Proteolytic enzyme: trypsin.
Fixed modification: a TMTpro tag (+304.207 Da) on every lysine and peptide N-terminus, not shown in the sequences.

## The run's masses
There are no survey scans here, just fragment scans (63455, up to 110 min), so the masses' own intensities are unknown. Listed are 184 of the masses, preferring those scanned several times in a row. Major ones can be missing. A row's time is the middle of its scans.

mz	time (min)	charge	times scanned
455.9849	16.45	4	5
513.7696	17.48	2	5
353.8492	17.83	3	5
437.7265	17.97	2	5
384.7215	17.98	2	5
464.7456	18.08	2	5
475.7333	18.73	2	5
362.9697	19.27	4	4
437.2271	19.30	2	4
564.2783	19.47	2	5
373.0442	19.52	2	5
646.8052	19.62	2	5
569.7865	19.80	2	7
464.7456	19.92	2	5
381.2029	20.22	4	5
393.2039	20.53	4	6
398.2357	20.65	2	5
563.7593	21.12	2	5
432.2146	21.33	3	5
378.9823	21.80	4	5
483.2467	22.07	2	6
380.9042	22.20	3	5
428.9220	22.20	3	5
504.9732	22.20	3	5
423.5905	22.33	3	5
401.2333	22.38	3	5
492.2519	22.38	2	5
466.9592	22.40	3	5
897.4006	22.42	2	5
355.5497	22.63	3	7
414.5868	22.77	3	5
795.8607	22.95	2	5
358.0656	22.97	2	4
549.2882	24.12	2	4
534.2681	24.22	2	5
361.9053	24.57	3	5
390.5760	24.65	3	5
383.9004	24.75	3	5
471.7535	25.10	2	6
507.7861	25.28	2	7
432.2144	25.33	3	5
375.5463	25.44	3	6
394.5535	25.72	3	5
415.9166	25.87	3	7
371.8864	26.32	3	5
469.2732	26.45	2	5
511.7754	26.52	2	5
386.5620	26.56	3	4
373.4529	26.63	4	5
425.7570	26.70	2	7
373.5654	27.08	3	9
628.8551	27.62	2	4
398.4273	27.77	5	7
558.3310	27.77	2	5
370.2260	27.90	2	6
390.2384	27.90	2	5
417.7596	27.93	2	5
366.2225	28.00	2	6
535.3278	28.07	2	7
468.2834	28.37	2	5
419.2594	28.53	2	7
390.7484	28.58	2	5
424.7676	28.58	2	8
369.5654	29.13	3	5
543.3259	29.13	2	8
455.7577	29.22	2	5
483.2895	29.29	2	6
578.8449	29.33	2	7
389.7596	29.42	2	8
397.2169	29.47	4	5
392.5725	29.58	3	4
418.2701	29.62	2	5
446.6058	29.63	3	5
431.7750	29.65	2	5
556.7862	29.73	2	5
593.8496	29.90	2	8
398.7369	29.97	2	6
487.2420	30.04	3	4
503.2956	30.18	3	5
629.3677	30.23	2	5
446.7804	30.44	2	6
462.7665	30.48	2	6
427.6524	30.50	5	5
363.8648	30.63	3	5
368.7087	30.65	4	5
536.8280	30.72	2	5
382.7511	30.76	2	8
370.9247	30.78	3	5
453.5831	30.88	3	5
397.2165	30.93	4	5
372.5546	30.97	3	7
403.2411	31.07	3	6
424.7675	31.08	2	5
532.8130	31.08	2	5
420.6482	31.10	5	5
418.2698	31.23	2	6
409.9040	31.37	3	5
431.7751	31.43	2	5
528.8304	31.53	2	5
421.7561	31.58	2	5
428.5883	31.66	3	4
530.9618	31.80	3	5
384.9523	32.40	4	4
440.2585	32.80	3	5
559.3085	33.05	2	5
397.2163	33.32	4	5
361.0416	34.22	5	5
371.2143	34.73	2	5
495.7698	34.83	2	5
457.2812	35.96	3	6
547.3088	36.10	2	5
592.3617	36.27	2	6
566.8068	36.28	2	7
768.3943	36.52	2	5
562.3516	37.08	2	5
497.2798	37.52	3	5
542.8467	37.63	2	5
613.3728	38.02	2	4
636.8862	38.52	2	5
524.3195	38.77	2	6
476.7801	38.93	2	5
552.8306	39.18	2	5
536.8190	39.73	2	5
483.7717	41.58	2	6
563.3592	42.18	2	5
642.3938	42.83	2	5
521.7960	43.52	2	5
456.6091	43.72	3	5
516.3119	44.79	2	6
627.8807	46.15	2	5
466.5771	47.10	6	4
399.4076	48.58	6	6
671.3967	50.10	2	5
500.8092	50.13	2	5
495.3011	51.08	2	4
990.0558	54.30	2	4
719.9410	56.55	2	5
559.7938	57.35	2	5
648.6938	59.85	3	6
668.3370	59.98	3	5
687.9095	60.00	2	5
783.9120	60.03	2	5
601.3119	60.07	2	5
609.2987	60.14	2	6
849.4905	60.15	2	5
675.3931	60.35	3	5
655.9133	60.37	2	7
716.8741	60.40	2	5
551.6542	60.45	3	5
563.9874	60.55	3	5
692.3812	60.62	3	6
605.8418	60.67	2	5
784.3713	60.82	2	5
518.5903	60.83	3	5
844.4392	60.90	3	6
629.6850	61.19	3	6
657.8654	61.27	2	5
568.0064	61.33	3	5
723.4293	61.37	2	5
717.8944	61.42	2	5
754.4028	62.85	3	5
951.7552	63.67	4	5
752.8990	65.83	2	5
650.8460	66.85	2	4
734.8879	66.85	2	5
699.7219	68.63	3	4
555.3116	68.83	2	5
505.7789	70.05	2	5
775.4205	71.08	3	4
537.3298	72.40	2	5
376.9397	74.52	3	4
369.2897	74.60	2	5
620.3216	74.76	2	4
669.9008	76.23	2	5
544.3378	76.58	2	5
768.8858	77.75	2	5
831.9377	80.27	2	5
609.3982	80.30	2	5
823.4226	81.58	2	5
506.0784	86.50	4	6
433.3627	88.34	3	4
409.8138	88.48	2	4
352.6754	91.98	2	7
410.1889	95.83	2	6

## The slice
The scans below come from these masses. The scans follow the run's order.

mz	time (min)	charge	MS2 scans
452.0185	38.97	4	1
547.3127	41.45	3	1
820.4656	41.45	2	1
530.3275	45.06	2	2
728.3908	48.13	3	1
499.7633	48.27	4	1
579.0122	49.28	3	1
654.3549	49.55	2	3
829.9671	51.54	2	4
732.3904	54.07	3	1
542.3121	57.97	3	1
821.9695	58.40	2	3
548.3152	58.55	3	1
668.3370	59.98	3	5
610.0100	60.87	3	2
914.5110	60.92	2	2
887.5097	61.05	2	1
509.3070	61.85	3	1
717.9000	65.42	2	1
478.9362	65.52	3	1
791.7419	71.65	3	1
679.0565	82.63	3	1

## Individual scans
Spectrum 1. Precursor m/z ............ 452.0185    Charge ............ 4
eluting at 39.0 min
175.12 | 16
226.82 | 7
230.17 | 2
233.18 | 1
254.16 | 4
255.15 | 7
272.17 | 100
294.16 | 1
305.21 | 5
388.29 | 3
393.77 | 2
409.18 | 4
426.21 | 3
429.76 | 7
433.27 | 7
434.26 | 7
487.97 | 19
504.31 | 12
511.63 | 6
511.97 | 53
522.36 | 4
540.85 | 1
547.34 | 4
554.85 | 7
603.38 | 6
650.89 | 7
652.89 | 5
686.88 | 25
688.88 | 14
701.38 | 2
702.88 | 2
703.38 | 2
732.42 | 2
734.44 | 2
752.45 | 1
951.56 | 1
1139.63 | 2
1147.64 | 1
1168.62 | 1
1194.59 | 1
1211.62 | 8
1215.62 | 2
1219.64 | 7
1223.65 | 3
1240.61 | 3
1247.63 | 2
Top hit: ELEKPGRDPR, high, 90%
Annotated peaks:
y1 175.12
y2 272.17
b1 434.26
b2 547.34
b4++ 554.85
b8+++ 511.97
y2-H2O 254.16
y2-NH3 255.15
internal-PGRD 426.21
intact tag 305.21

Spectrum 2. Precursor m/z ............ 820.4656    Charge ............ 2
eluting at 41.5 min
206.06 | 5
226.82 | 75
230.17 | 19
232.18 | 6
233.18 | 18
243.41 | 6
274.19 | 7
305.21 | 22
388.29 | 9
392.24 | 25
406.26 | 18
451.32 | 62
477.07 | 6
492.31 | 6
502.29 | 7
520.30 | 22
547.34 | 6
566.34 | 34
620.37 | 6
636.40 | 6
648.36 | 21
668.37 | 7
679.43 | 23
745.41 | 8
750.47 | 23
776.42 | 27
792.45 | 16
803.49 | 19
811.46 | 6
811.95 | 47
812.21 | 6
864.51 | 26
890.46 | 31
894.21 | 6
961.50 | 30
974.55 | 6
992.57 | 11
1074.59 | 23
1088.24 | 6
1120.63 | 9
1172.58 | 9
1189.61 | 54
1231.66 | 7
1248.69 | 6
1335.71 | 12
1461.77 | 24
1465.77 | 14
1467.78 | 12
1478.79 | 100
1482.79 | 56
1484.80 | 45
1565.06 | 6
Top hit: SQQQNALDK, very high, 99%
Annotated peaks:
y1 451.32
y2 566.34
y3 679.43
y4 750.47
y5 864.51
y6 992.57
y7 1120.63
y8 1248.69
b1 392.24
b2 520.30
b3 648.36
b4 776.42
b5 890.46
b6 961.50
b7 1074.59
b8 1189.61
y8-NH3 1231.66
b2-H2O 502.29
b8-NH3 1172.58
a2 492.31
a3 620.37
precursor-H2O++ 811.46
precursor-NH3++ 811.95
intact tag 305.21

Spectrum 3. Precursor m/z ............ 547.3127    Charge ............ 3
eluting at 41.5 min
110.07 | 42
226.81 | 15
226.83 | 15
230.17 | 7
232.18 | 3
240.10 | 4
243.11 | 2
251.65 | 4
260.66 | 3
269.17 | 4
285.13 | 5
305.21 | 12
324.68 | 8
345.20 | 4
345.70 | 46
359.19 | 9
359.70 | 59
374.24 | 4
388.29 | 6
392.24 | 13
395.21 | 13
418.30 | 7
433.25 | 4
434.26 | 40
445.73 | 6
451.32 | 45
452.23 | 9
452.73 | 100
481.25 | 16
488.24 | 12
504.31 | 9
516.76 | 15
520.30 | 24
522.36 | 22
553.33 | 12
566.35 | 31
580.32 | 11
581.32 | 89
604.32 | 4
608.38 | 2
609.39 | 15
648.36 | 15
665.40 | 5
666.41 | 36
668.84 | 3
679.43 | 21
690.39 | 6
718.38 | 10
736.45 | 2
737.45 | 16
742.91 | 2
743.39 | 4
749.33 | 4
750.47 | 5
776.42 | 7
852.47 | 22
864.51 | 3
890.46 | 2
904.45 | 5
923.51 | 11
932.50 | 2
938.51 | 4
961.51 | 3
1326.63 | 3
Same neutral mass as scan 2, at another charge and at about the same time. Recurring here: that scan's b4, b5, b6, y1, y2, y3, y4 and y5.
Top hit: SQQQNALDK, very high, 99%
Annotated peaks:
y1 451.32
y2 566.35
y3 679.43
y4 750.47
y5 864.51
b1 392.24
b2 520.30
b3 648.36
b4 776.42
b5 890.46
b6 961.51
intact tag 305.21

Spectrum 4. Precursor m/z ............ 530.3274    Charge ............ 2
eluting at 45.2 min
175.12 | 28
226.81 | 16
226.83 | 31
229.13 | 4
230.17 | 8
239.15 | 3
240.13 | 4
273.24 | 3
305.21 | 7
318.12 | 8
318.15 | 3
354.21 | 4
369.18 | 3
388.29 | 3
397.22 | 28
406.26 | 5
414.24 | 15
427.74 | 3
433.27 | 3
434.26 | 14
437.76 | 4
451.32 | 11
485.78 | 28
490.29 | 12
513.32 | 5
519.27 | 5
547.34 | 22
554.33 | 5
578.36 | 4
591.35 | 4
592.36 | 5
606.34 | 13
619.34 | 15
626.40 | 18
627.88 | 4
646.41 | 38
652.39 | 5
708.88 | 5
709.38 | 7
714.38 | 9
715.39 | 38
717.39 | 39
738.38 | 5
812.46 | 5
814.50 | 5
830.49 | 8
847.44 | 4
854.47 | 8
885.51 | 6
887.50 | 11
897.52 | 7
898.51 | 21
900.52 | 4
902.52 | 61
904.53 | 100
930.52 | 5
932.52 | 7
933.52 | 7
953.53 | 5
Top hit: EIVPAAR, high, 95%
Annotated peaks:
y1 175.12
y4 414.24
y5 513.32
y6 626.40
b1 434.26
b2 547.34
b3 646.41
b5 814.50
y2-NH3 229.13
y4-NH3 397.22
a1 406.26
internal-PAA 240.13
intact tag 305.21

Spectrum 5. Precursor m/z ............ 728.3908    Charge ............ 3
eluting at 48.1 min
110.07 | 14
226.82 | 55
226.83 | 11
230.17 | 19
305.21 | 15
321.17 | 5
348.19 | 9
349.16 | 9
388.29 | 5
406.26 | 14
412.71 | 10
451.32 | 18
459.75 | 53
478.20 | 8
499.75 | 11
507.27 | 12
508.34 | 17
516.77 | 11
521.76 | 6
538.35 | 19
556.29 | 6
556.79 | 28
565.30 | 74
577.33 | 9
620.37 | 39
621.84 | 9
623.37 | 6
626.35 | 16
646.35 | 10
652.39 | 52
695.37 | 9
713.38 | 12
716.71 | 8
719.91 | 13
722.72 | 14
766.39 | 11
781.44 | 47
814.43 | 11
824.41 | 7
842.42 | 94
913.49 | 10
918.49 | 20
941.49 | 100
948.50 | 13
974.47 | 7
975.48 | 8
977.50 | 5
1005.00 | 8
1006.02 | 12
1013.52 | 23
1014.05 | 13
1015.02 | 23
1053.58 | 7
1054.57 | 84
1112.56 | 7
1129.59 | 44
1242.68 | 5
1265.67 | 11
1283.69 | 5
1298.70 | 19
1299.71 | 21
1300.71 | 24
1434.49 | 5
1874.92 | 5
Top hit: TYGSEVLPNHENSK, very high, 99%
Annotated peaks:
y1 451.32
y2 538.35
y3 652.39
y4 781.44
y5 918.49
y5++ 459.75
y6++ 516.77
y7 1129.59
y7++ 565.30
y8 1242.68
y8++ 621.84
b1 406.26
b3 626.35
b4 713.38
b5 842.42
b6 941.49
b7 1054.57
b9 1265.67
b11++ 766.39
y7-NH3 1112.56
y7-NH3++ 556.79
b4-H2O 695.37
b5-H2O 824.41
a5 814.43
a6 913.49
precursor-NH3+++ 722.72
internal-PNH 349.16
internal-PNHE 478.20
imm H 110.07
intact tag 305.21

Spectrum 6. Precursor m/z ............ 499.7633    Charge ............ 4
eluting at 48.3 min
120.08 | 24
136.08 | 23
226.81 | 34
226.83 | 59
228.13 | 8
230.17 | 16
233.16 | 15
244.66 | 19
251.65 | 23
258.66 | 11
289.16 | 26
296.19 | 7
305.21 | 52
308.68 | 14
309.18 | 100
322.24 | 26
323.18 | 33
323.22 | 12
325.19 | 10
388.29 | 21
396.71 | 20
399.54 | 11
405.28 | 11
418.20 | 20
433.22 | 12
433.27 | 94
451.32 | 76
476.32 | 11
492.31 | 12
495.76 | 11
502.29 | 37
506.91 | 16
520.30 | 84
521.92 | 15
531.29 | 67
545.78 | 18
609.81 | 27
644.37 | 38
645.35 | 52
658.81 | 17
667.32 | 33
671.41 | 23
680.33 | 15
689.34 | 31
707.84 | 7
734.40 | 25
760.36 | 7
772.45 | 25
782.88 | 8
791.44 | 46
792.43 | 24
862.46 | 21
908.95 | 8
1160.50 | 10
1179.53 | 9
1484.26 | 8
Top hit: no peptide assigned

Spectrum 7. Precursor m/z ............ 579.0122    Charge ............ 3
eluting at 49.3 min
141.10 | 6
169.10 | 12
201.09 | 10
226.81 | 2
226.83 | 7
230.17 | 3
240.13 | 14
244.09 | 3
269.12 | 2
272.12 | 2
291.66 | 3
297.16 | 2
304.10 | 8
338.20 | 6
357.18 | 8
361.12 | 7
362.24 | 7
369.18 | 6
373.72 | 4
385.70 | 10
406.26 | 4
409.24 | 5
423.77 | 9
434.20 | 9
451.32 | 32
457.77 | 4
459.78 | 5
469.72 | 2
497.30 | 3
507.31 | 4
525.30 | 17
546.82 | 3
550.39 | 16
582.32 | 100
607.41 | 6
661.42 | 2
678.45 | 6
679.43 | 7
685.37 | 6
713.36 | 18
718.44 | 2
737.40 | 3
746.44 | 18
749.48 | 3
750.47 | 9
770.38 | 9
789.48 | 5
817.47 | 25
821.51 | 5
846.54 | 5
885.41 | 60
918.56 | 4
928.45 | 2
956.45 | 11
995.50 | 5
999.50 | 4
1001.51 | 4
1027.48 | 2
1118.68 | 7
Top hit: TTAPAAPAAEVK, very high, 99%
Annotated peaks:
y1 451.32
y2 550.39
y3 679.43
y4 750.47
y5 821.51
y6 918.56
y6++ 459.78
b1 406.26
b2 507.31
b5 746.44
b6 817.47
y3-H2O 661.42
a5 718.44
a6 789.48
internal-APA 240.13
internal-AAE 272.12
internal-PAAE 369.18

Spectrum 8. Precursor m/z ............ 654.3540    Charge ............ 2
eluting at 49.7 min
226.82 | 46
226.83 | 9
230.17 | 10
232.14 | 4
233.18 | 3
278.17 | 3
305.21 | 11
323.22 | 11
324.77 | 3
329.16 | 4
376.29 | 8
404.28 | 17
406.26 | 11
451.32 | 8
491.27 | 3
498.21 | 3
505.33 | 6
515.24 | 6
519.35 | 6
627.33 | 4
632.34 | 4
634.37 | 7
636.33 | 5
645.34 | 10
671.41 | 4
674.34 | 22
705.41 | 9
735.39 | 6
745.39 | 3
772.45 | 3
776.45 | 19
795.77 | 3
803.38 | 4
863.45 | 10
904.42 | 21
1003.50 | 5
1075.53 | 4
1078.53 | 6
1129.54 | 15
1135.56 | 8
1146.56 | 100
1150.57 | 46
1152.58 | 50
Top hit: VTEAAWNGR, very high, 99%
Annotated peaks:
y2 232.14
y6 674.34
y7 803.38
y8 904.42
b1 404.28
b2 505.33
b3 634.37
b4 705.41
b5 776.45
y3-NH3 329.16
y4-NH3 515.24
a1 376.29
precursor-H2O++ 645.34
intact tag 305.21

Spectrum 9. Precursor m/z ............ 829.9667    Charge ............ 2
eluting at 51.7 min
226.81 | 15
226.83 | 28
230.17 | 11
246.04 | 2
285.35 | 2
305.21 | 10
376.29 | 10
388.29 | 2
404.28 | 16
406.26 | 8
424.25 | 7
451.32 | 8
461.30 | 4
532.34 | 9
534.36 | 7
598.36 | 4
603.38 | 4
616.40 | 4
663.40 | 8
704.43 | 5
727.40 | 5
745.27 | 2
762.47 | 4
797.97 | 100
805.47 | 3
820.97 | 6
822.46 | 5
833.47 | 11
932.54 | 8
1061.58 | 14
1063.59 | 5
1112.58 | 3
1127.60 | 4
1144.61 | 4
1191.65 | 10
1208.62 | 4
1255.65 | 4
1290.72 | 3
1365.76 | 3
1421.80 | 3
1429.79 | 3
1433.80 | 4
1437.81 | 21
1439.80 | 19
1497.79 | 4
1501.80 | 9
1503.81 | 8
Top hit: VGAATEVEM(ox)K, very high, 99%
Annotated peaks:
y1 451.32
y2 598.36
y3 727.40
y7 1127.60
y9 1255.65
b1 404.28
b2 461.30
b3 532.34
b4 603.38
b5 704.43
b6 833.47
b7 932.54
b8 1061.58
b9 1208.62
y2-CH4SO 534.36
y3-CH4SO 663.40
y4-CH4SO 762.47
y7-CH4SO 1063.59
y9-CH4SO 1191.65
b9-CH4SO 1144.61
a1 376.29
a6 805.47
precursor-CH4SO++ 797.97
precursor-H2O++ 820.97
intact tag 305.21

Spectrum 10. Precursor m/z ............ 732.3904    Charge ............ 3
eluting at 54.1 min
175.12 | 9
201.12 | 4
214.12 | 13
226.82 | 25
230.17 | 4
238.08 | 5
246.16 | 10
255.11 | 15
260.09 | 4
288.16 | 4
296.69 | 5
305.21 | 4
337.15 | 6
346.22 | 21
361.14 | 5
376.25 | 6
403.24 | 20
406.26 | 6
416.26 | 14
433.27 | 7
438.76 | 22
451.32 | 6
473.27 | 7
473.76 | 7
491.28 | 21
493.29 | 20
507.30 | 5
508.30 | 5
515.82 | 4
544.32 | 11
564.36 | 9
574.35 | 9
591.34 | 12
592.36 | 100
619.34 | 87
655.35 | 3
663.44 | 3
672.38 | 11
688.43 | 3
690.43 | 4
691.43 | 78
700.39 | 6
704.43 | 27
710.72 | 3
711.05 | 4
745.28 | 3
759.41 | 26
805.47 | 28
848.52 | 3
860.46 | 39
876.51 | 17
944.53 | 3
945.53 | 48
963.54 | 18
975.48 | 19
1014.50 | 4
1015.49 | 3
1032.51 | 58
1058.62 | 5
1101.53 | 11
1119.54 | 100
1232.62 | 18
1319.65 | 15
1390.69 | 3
Top hit: TSVVNASISGDTSQQGLAR, very high, 99%
Annotated peaks:
y1 175.12
y2 246.16
y4 416.26
y5 544.32
y6 672.38
y7 759.41
y8 860.46
y9 975.48
y10 1032.51
y11 1119.54
y12 1232.62
y13 1319.65
y14 1390.69
b1 406.26
b2 493.29
b3 592.36
b4 691.43
b5 805.47
b6 876.51
b7 963.54
y6-NH3 655.35
y10-H2O 1014.50
y11-H2O 1101.53
b3-H2O 574.35
b7-H2O 945.53
b8-H2O 1058.62
a3 564.36
a4 663.44
internal-SI 201.12
internal-VN 214.12
internal-SGD 260.09
internal-SIS 288.16
internal-SGDT 361.14
intact tag 305.21

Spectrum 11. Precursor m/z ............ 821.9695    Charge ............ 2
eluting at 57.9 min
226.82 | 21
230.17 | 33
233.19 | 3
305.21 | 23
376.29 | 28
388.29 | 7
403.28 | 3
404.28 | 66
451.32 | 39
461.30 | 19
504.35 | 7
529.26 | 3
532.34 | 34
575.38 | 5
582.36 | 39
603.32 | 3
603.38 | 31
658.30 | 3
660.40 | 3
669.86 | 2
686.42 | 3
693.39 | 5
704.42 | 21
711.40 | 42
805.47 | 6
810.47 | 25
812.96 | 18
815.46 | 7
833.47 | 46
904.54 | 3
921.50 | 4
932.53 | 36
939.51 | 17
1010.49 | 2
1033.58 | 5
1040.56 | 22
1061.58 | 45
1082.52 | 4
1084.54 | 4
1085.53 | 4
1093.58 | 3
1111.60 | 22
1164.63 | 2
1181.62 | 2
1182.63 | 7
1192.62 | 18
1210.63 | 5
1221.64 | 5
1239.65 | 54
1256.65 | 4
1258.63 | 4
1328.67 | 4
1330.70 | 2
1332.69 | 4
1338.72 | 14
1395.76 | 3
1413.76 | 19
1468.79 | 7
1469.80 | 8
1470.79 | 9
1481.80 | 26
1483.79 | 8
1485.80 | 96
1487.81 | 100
Against scan 9, this peptide measures about 15.99 Da lighter. Shared peaks include scan 9's b2, b3, b4, b5, b6, b7, b8 and y1. Shifted by that mass: scan 9's b9 to 1192.62, y2 to 582.36, y3 to 711.40, y7 to 1111.60, y9 to 1239.65.
Top hit: VGAATEVEMK, very high, 99%
Annotated peaks:
y1 451.32
y2 582.36
y3 711.40
y4 810.47
y5 939.51
y6 1040.56
y7 1111.60
y8 1182.63
y9 1239.65
b1 404.28
b2 461.30
b3 532.34
b4 603.38
b5 704.42
b6 833.47
b7 932.53
b8 1061.58
b9 1192.62
y3-H2O 693.39
y5-H2O 921.50
y7-H2O 1093.58
y8-H2O 1164.63
y9-H2O 1221.64
b5-H2O 686.42
b6-H2O 815.46
a1 376.29
a3 504.35
a4 575.38
a6 805.47
a7 904.54
a8 1033.58
precursor-H2O++ 812.96
intact tag 305.21

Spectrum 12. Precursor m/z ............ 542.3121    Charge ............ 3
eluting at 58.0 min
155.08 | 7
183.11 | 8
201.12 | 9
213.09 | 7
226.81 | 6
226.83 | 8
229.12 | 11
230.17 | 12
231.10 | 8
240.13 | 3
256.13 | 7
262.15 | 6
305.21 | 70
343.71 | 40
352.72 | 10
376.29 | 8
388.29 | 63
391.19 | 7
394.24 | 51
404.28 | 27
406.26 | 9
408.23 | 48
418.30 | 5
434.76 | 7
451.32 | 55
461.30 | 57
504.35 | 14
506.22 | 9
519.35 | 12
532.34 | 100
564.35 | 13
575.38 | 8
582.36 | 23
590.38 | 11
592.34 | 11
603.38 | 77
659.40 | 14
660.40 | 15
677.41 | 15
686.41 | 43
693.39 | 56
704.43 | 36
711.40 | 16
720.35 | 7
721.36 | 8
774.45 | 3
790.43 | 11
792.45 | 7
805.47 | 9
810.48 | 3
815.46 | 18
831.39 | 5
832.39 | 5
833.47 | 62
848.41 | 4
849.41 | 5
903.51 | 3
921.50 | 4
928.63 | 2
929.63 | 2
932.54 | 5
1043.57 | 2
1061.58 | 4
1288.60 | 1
Compared with scan 11, this peptide measures about 18.01 Da lighter. Shared peaks include scan 11's b2, b3, b4, b5, b6, b7, y1 and y2. Shifted by that mass: scan 11's b8 to 1043.57, y3 to 693.39, y5 to 921.50.
Top hit: VGAATEVE(-h2o)MK, high, 85%
Annotated peaks:
y1 451.32
y2 582.36
y3 693.39
y5 921.50
b1 404.28
b2 461.30
b3 532.34
b4 603.38
b5 704.43
b6 833.47
b7 932.54
b8 1043.57
y2-H2O 564.35
y4-H2O 774.45
b5-H2O 686.41
b6-H2O 815.46
a1 376.29
a3 504.35
a4 575.38
a6 805.47
internal-EV-CO 201.12
internal-TE-H2O 213.09
internal-EV 229.12
internal-TE 231.10
intact tag 305.21

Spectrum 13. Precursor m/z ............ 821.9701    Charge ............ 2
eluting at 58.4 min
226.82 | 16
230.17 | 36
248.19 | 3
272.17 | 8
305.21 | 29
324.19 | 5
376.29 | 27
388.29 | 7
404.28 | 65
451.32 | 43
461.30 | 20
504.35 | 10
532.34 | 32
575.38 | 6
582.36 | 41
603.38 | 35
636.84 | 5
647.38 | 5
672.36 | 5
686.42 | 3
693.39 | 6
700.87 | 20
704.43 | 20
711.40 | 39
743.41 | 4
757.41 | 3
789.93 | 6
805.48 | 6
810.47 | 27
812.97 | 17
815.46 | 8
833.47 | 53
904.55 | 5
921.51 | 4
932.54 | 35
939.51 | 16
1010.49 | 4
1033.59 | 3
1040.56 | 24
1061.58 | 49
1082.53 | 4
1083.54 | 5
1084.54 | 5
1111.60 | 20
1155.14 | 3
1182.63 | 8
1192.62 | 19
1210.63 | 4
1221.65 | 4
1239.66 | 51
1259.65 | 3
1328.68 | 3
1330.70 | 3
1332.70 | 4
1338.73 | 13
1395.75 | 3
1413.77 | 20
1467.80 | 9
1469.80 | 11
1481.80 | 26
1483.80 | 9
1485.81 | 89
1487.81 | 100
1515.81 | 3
The same precursor as scan 11 and at about the same time. Shared peaks include scan 11's y2, y3, y4, y5, y6, y7, y8 and y9.
Top hit: VGAATEVEMK, very high, 99%
Annotated peaks:
y1 451.32
y2 582.36
y3 711.40
y4 810.47
y5 939.51
y6 1040.56
y7 1111.60
y8 1182.63
y9 1239.66
b1 404.28
b2 461.30
b3 532.34
b4 603.38
b5 704.43
b6 833.47
b7 932.54
b8 1061.58
b9 1192.62
y3-H2O 693.39
y5-H2O 921.51
y9-H2O 1221.65
b5-H2O 686.42
b6-H2O 815.46
a1 376.29
a3 504.35
a4 575.38
a6 805.48
a8 1033.59
precursor-H2O++ 812.97
intact tag 305.21

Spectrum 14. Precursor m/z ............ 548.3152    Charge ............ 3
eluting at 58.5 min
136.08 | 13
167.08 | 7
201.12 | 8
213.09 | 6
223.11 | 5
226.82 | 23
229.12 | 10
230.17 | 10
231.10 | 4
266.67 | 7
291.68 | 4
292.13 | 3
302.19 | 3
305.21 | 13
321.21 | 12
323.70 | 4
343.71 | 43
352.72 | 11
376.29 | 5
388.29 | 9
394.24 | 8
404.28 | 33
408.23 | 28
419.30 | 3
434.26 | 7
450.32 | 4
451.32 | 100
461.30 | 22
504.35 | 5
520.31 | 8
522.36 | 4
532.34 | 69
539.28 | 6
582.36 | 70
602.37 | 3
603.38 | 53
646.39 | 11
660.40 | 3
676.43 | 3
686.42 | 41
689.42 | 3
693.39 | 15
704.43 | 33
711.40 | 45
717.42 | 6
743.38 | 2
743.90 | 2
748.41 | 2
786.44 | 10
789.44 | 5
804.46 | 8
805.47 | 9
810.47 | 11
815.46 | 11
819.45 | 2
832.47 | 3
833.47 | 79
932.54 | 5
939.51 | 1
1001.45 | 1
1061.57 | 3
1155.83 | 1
Same neutral mass as scan 11, in a different charge state. Recurring here: that scan's b6, b7, b8, y1, y2, y3, y4 and y5.
Top hit: VGAATEVEMK, very high, 99%
Annotated peaks:
y1 451.32
y2 582.36
y2++ 291.68
y3 711.40
y4 810.47
y5 939.51
b1 404.28
b2 461.30
b3 532.34
b4 603.38
b5 704.43
b6 833.47
b7 932.54
b8 1061.57
y3-H2O 693.39
b5-H2O 686.42
b6-H2O 815.46
a1 376.29
a3 504.35
a5 676.43
a6 805.47
internal-EV-CO 201.12
internal-TE-H2O 213.09
internal-EV 229.12
internal-TE 231.10
intact tag 305.21

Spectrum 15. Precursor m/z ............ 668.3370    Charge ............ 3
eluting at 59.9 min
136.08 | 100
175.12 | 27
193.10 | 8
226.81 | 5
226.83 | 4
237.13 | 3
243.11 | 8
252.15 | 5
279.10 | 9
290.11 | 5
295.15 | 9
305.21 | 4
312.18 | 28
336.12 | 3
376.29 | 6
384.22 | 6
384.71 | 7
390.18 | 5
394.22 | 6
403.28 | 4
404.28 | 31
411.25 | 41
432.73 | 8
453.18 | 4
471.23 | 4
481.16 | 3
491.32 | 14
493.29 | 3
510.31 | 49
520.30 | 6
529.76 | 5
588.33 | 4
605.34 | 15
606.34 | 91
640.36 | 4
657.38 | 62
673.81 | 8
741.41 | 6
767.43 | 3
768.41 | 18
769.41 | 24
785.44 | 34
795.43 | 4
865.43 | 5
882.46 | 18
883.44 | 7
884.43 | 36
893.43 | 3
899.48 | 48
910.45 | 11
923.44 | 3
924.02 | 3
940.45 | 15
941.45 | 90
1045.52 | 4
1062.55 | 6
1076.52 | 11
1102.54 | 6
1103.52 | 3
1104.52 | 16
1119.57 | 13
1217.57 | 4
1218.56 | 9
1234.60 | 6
Top hit: VSDYDGYNQFVVHR, very high, 99%
Annotated peaks:
y1 175.12
y2 312.18
y3 411.25
y4 510.31
y5 657.38
y6 785.44
y7 899.48
y8 1062.55
y9 1119.57
y10 1234.60
b1 404.28
b2 491.32
b3 606.34
b4 769.41
b5 884.43
b6 941.45
b7 1104.52
b8 1218.56
y2-NH3 295.15
y3-NH3 394.22
y4-NH3 493.29
y5-NH3 640.36
y6-NH3 768.41
y6-NH3++ 384.71
y7-NH3 882.46
y8-NH3 1045.52
y9-NH3 1102.54
y10-NH3 1217.57
b3-H2O 588.33
b6-H2O 923.44
a1 376.29
a4 741.41
a7 1076.52
internal-VH 237.13
internal-NQ 243.11
internal-DY 279.10
internal-YDG 336.12
internal-NQF 390.18
internal-SDYD 481.16
imm Y 136.08
intact tag 305.21

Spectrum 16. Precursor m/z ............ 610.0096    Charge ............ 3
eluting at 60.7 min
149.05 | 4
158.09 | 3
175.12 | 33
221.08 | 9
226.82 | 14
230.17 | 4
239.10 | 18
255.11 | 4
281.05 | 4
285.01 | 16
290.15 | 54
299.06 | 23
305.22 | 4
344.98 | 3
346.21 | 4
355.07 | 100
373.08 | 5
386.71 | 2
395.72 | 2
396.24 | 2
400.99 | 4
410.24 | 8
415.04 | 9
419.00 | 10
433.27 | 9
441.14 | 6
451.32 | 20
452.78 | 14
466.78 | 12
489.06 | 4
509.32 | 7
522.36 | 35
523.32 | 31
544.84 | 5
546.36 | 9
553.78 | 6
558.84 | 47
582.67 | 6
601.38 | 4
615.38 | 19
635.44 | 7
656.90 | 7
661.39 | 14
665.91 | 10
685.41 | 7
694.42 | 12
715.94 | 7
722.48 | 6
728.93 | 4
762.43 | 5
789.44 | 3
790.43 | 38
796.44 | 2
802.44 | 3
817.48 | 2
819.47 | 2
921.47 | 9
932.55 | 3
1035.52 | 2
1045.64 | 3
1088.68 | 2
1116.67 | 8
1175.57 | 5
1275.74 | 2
Top hit: QIDEMNASIAK, very high, 99%
Annotated peaks:
y1 451.32
y2 522.36
y3 635.44
y4 722.48
b1 433.27
b2 546.36
b3 661.39
b4 790.43
b5 921.47
b6 1035.52
b8-H2O 1175.57
a4 762.43
intact tag 305.22

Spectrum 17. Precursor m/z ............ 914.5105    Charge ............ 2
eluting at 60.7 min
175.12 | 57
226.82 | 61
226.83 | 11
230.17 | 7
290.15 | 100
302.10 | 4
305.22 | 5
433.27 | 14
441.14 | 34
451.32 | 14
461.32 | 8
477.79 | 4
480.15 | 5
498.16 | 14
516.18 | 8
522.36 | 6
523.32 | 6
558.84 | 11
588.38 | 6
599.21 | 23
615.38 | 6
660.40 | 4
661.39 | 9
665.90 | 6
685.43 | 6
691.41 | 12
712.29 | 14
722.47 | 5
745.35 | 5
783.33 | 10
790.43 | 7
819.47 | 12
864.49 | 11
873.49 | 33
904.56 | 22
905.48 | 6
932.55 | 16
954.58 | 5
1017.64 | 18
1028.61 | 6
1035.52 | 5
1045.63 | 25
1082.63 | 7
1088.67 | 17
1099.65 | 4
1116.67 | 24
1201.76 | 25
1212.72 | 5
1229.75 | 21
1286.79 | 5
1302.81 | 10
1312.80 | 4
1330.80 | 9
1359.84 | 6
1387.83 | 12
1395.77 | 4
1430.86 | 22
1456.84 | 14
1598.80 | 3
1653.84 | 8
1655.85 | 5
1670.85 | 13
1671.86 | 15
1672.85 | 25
Same neutral mass as scan 16, at another charge and at about the same time. The peaks in common include scan 16's b1, b3, b4, b6, y1, y2 and y4.
Top hit: QIDEMNASIAK, high, 90%
Annotated peaks:
y1 451.32
y2 522.36
y4 722.47
y10 1395.77
b1 433.27
b3 661.39
b4 790.43
b6 1035.52
intact tag 305.22

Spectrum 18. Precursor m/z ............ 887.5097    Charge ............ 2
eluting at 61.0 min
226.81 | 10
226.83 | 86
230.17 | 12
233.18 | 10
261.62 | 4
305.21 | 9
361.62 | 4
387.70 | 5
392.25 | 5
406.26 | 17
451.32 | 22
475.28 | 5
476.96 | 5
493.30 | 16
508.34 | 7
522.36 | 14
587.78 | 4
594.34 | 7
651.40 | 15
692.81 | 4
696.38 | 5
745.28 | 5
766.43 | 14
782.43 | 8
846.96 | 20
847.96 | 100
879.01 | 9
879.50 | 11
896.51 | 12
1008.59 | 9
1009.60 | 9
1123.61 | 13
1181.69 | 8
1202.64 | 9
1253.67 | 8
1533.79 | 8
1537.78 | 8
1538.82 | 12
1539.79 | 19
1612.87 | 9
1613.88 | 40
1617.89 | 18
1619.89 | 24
Top hit: TSTTSLIDEAK, very high, 99%
Annotated peaks:
y1 451.32
y2 522.36
y3 651.40
y4 766.43
y5 879.50
b1 406.26
b2 493.30
b3 594.34
b5 782.43
b7 1008.59
b8 1123.61
b2-H2O 475.28
precursor-NH3++ 879.01
intact tag 305.21

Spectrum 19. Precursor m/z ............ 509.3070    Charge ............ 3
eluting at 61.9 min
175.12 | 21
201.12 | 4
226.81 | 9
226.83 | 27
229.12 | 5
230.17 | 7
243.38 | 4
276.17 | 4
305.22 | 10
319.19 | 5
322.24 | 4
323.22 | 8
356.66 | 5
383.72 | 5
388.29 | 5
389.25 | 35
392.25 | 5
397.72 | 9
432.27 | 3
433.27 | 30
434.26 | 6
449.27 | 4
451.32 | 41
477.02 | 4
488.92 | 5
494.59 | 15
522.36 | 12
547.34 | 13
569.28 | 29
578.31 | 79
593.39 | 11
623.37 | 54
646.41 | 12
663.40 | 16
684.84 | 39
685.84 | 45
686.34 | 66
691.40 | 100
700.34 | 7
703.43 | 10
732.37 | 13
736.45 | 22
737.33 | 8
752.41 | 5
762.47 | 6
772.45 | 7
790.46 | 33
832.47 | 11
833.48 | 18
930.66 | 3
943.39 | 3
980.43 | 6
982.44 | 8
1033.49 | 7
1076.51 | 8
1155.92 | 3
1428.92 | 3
Top hit: SGELVLDGK, very high, 99%
Annotated peaks:
y1 451.32
y3 623.37
y4 736.45
b1 392.25
b2 449.27
b3 578.31
b4 691.40
b5 790.46
b5-H2O 772.45
a4 663.40
a5 762.47
intact tag 305.22

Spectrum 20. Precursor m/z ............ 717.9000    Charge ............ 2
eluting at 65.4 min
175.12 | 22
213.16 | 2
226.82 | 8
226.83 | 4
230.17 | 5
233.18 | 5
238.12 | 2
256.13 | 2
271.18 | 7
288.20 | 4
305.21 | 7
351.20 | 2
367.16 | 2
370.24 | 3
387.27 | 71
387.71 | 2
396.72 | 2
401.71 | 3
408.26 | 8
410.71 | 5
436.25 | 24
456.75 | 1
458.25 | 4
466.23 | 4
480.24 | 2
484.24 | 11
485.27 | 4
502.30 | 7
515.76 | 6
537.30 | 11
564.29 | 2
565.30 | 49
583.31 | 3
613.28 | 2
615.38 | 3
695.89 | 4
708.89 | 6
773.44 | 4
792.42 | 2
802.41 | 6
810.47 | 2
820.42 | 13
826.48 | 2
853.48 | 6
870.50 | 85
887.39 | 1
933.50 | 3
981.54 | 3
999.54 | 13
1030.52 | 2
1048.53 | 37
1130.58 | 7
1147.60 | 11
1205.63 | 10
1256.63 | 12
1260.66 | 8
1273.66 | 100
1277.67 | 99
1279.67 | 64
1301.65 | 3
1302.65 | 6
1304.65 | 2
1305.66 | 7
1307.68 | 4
Top hit: MEPGTIDVIR, very high, 99%
Annotated peaks:
y1 175.12
y2 288.20
y3 387.27
y4 502.30
y5 615.38
y7 773.44
y8 870.50
y9 999.54
b1 436.25
b2 565.30
b5 820.42
b6 933.50
b7 1048.53
b8 1147.60
y2-NH3 271.18
y3-NH3 370.24
y4-NH3 485.27
y8-NH3 853.48
y9-H2O 981.54
b5-H2O 802.41
b7-H2O 1030.52
a1 408.26
a2 537.30
a5 792.42
precursor-H2O++ 708.89
internal-VI 213.16
internal-PGT-H2O 238.12
internal-PGT 256.13
internal-PGTID 484.24
internal-PGTIDV 583.31
intact tag 305.21

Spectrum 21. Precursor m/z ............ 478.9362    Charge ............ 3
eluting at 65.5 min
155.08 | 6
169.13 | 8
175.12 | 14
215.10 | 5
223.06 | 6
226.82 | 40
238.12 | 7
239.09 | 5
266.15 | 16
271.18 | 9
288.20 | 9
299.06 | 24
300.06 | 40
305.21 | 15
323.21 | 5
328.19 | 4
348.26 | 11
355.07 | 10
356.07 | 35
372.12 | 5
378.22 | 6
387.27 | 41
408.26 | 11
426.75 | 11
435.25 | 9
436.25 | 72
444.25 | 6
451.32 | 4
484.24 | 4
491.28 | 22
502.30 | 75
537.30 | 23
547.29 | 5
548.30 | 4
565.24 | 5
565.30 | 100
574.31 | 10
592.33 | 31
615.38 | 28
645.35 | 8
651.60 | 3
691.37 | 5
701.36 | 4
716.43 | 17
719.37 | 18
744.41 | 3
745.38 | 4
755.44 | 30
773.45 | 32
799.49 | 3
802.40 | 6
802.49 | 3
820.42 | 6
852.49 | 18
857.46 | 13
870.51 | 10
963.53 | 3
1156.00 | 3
The same neutral mass as scan 20, at another charge and at about the same time. The peaks in common include scan 20's b5, y1, y2, y3, y4, y5, y7 and y8.
Top hit: MEPGTIDVIR, very high, 99%
Annotated peaks:
y1 175.12
y2 288.20
y3 387.27
y4 502.30
y5 615.38
y6 716.43
y7 773.45
y8 870.51
b1 436.25
b2 565.30
b4 719.37
b5 820.42
y2-NH3 271.18
y7-H2O 755.44
y7-H2O++ 378.22
y8-H2O 852.49
y8-H2O++ 426.75
b2-H2O 547.29
b4-H2O 701.36
b5-H2O 802.40
a1 408.26
a2 537.30
a4 691.37
internal-PG 155.08
internal-DV 215.10
internal-IDV 328.19
internal-PGTID 484.24
intact tag 305.21

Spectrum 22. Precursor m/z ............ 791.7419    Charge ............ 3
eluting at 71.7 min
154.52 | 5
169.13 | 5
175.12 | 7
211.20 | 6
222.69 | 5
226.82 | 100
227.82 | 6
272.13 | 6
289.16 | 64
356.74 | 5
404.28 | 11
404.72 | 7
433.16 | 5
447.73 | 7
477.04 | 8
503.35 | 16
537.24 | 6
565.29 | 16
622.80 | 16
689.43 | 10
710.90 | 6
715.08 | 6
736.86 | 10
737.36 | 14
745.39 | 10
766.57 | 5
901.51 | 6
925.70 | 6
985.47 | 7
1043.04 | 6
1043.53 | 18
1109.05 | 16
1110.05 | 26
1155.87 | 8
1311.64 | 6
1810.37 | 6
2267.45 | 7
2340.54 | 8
Top hit: VVWPDLDDAQRQELDNR, very high, 99%
Annotated peaks:
y1 175.12
y2 289.16
y9++ 565.29
y10++ 622.80
y12++ 736.86
y16++ 985.47
b1 404.28
b2 503.35
b3 689.43
b5 901.51
b15++ 1043.04
y2-NH3 272.13
y12++ M+1 737.36

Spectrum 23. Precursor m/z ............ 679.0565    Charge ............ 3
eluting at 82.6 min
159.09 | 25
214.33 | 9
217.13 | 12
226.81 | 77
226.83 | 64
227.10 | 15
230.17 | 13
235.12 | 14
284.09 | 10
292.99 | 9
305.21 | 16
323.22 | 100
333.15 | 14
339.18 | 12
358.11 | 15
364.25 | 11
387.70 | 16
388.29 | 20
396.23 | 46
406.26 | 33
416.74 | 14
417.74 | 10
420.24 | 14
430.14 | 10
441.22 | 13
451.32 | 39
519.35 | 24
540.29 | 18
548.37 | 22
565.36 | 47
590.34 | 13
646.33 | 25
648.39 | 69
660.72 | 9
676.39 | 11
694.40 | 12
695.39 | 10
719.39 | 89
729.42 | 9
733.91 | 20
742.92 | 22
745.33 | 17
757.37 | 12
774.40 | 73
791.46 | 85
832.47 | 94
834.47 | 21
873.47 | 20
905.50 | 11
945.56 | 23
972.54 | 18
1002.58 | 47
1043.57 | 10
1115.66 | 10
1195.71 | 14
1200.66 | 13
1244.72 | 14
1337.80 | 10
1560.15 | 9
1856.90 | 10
Top hit: DGIELLGLEPENK, very high, 99%
Annotated peaks:
y1 451.32
y2 565.36
y3 694.40
y4 791.46
y4++ 396.23
b1 420.24
b3 590.34
b4 719.39
b5 832.47
b6 945.56
b7 1002.58
b8 1115.66
y3-H2O 676.39
intact tag 305.21

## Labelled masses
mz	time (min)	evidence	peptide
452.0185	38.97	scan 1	ELEKPGRDPR
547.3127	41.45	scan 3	SQQQNALDK
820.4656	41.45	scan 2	SQQQNALDK
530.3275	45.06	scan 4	EIVPAAR
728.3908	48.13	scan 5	TYGSEVLPNHENSK
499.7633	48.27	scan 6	unknown
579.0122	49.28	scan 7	TTAPAAPAAEVK
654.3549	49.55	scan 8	VTEAAWNGR
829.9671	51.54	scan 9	VGAATEVEM(ox)K
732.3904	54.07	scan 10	TSVVNASISGDTSQQGLAR
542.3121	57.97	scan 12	VGAATEVE(-h2o)MK
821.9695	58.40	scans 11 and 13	VGAATEVEMK
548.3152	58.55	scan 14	VGAATEVEMK
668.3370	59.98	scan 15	VSDYDGYNQFVVHR
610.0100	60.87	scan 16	QIDEMNASIAK
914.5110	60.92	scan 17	QIDEMNASIAK
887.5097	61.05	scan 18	TSTTSLIDEAK
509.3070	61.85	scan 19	SGELVLDGK
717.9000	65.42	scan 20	MEPGTIDVIR
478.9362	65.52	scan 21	MEPGTIDVIR
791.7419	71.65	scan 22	VVWPDLDDAQRQELDNR
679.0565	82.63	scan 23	DGIELLGLEPENK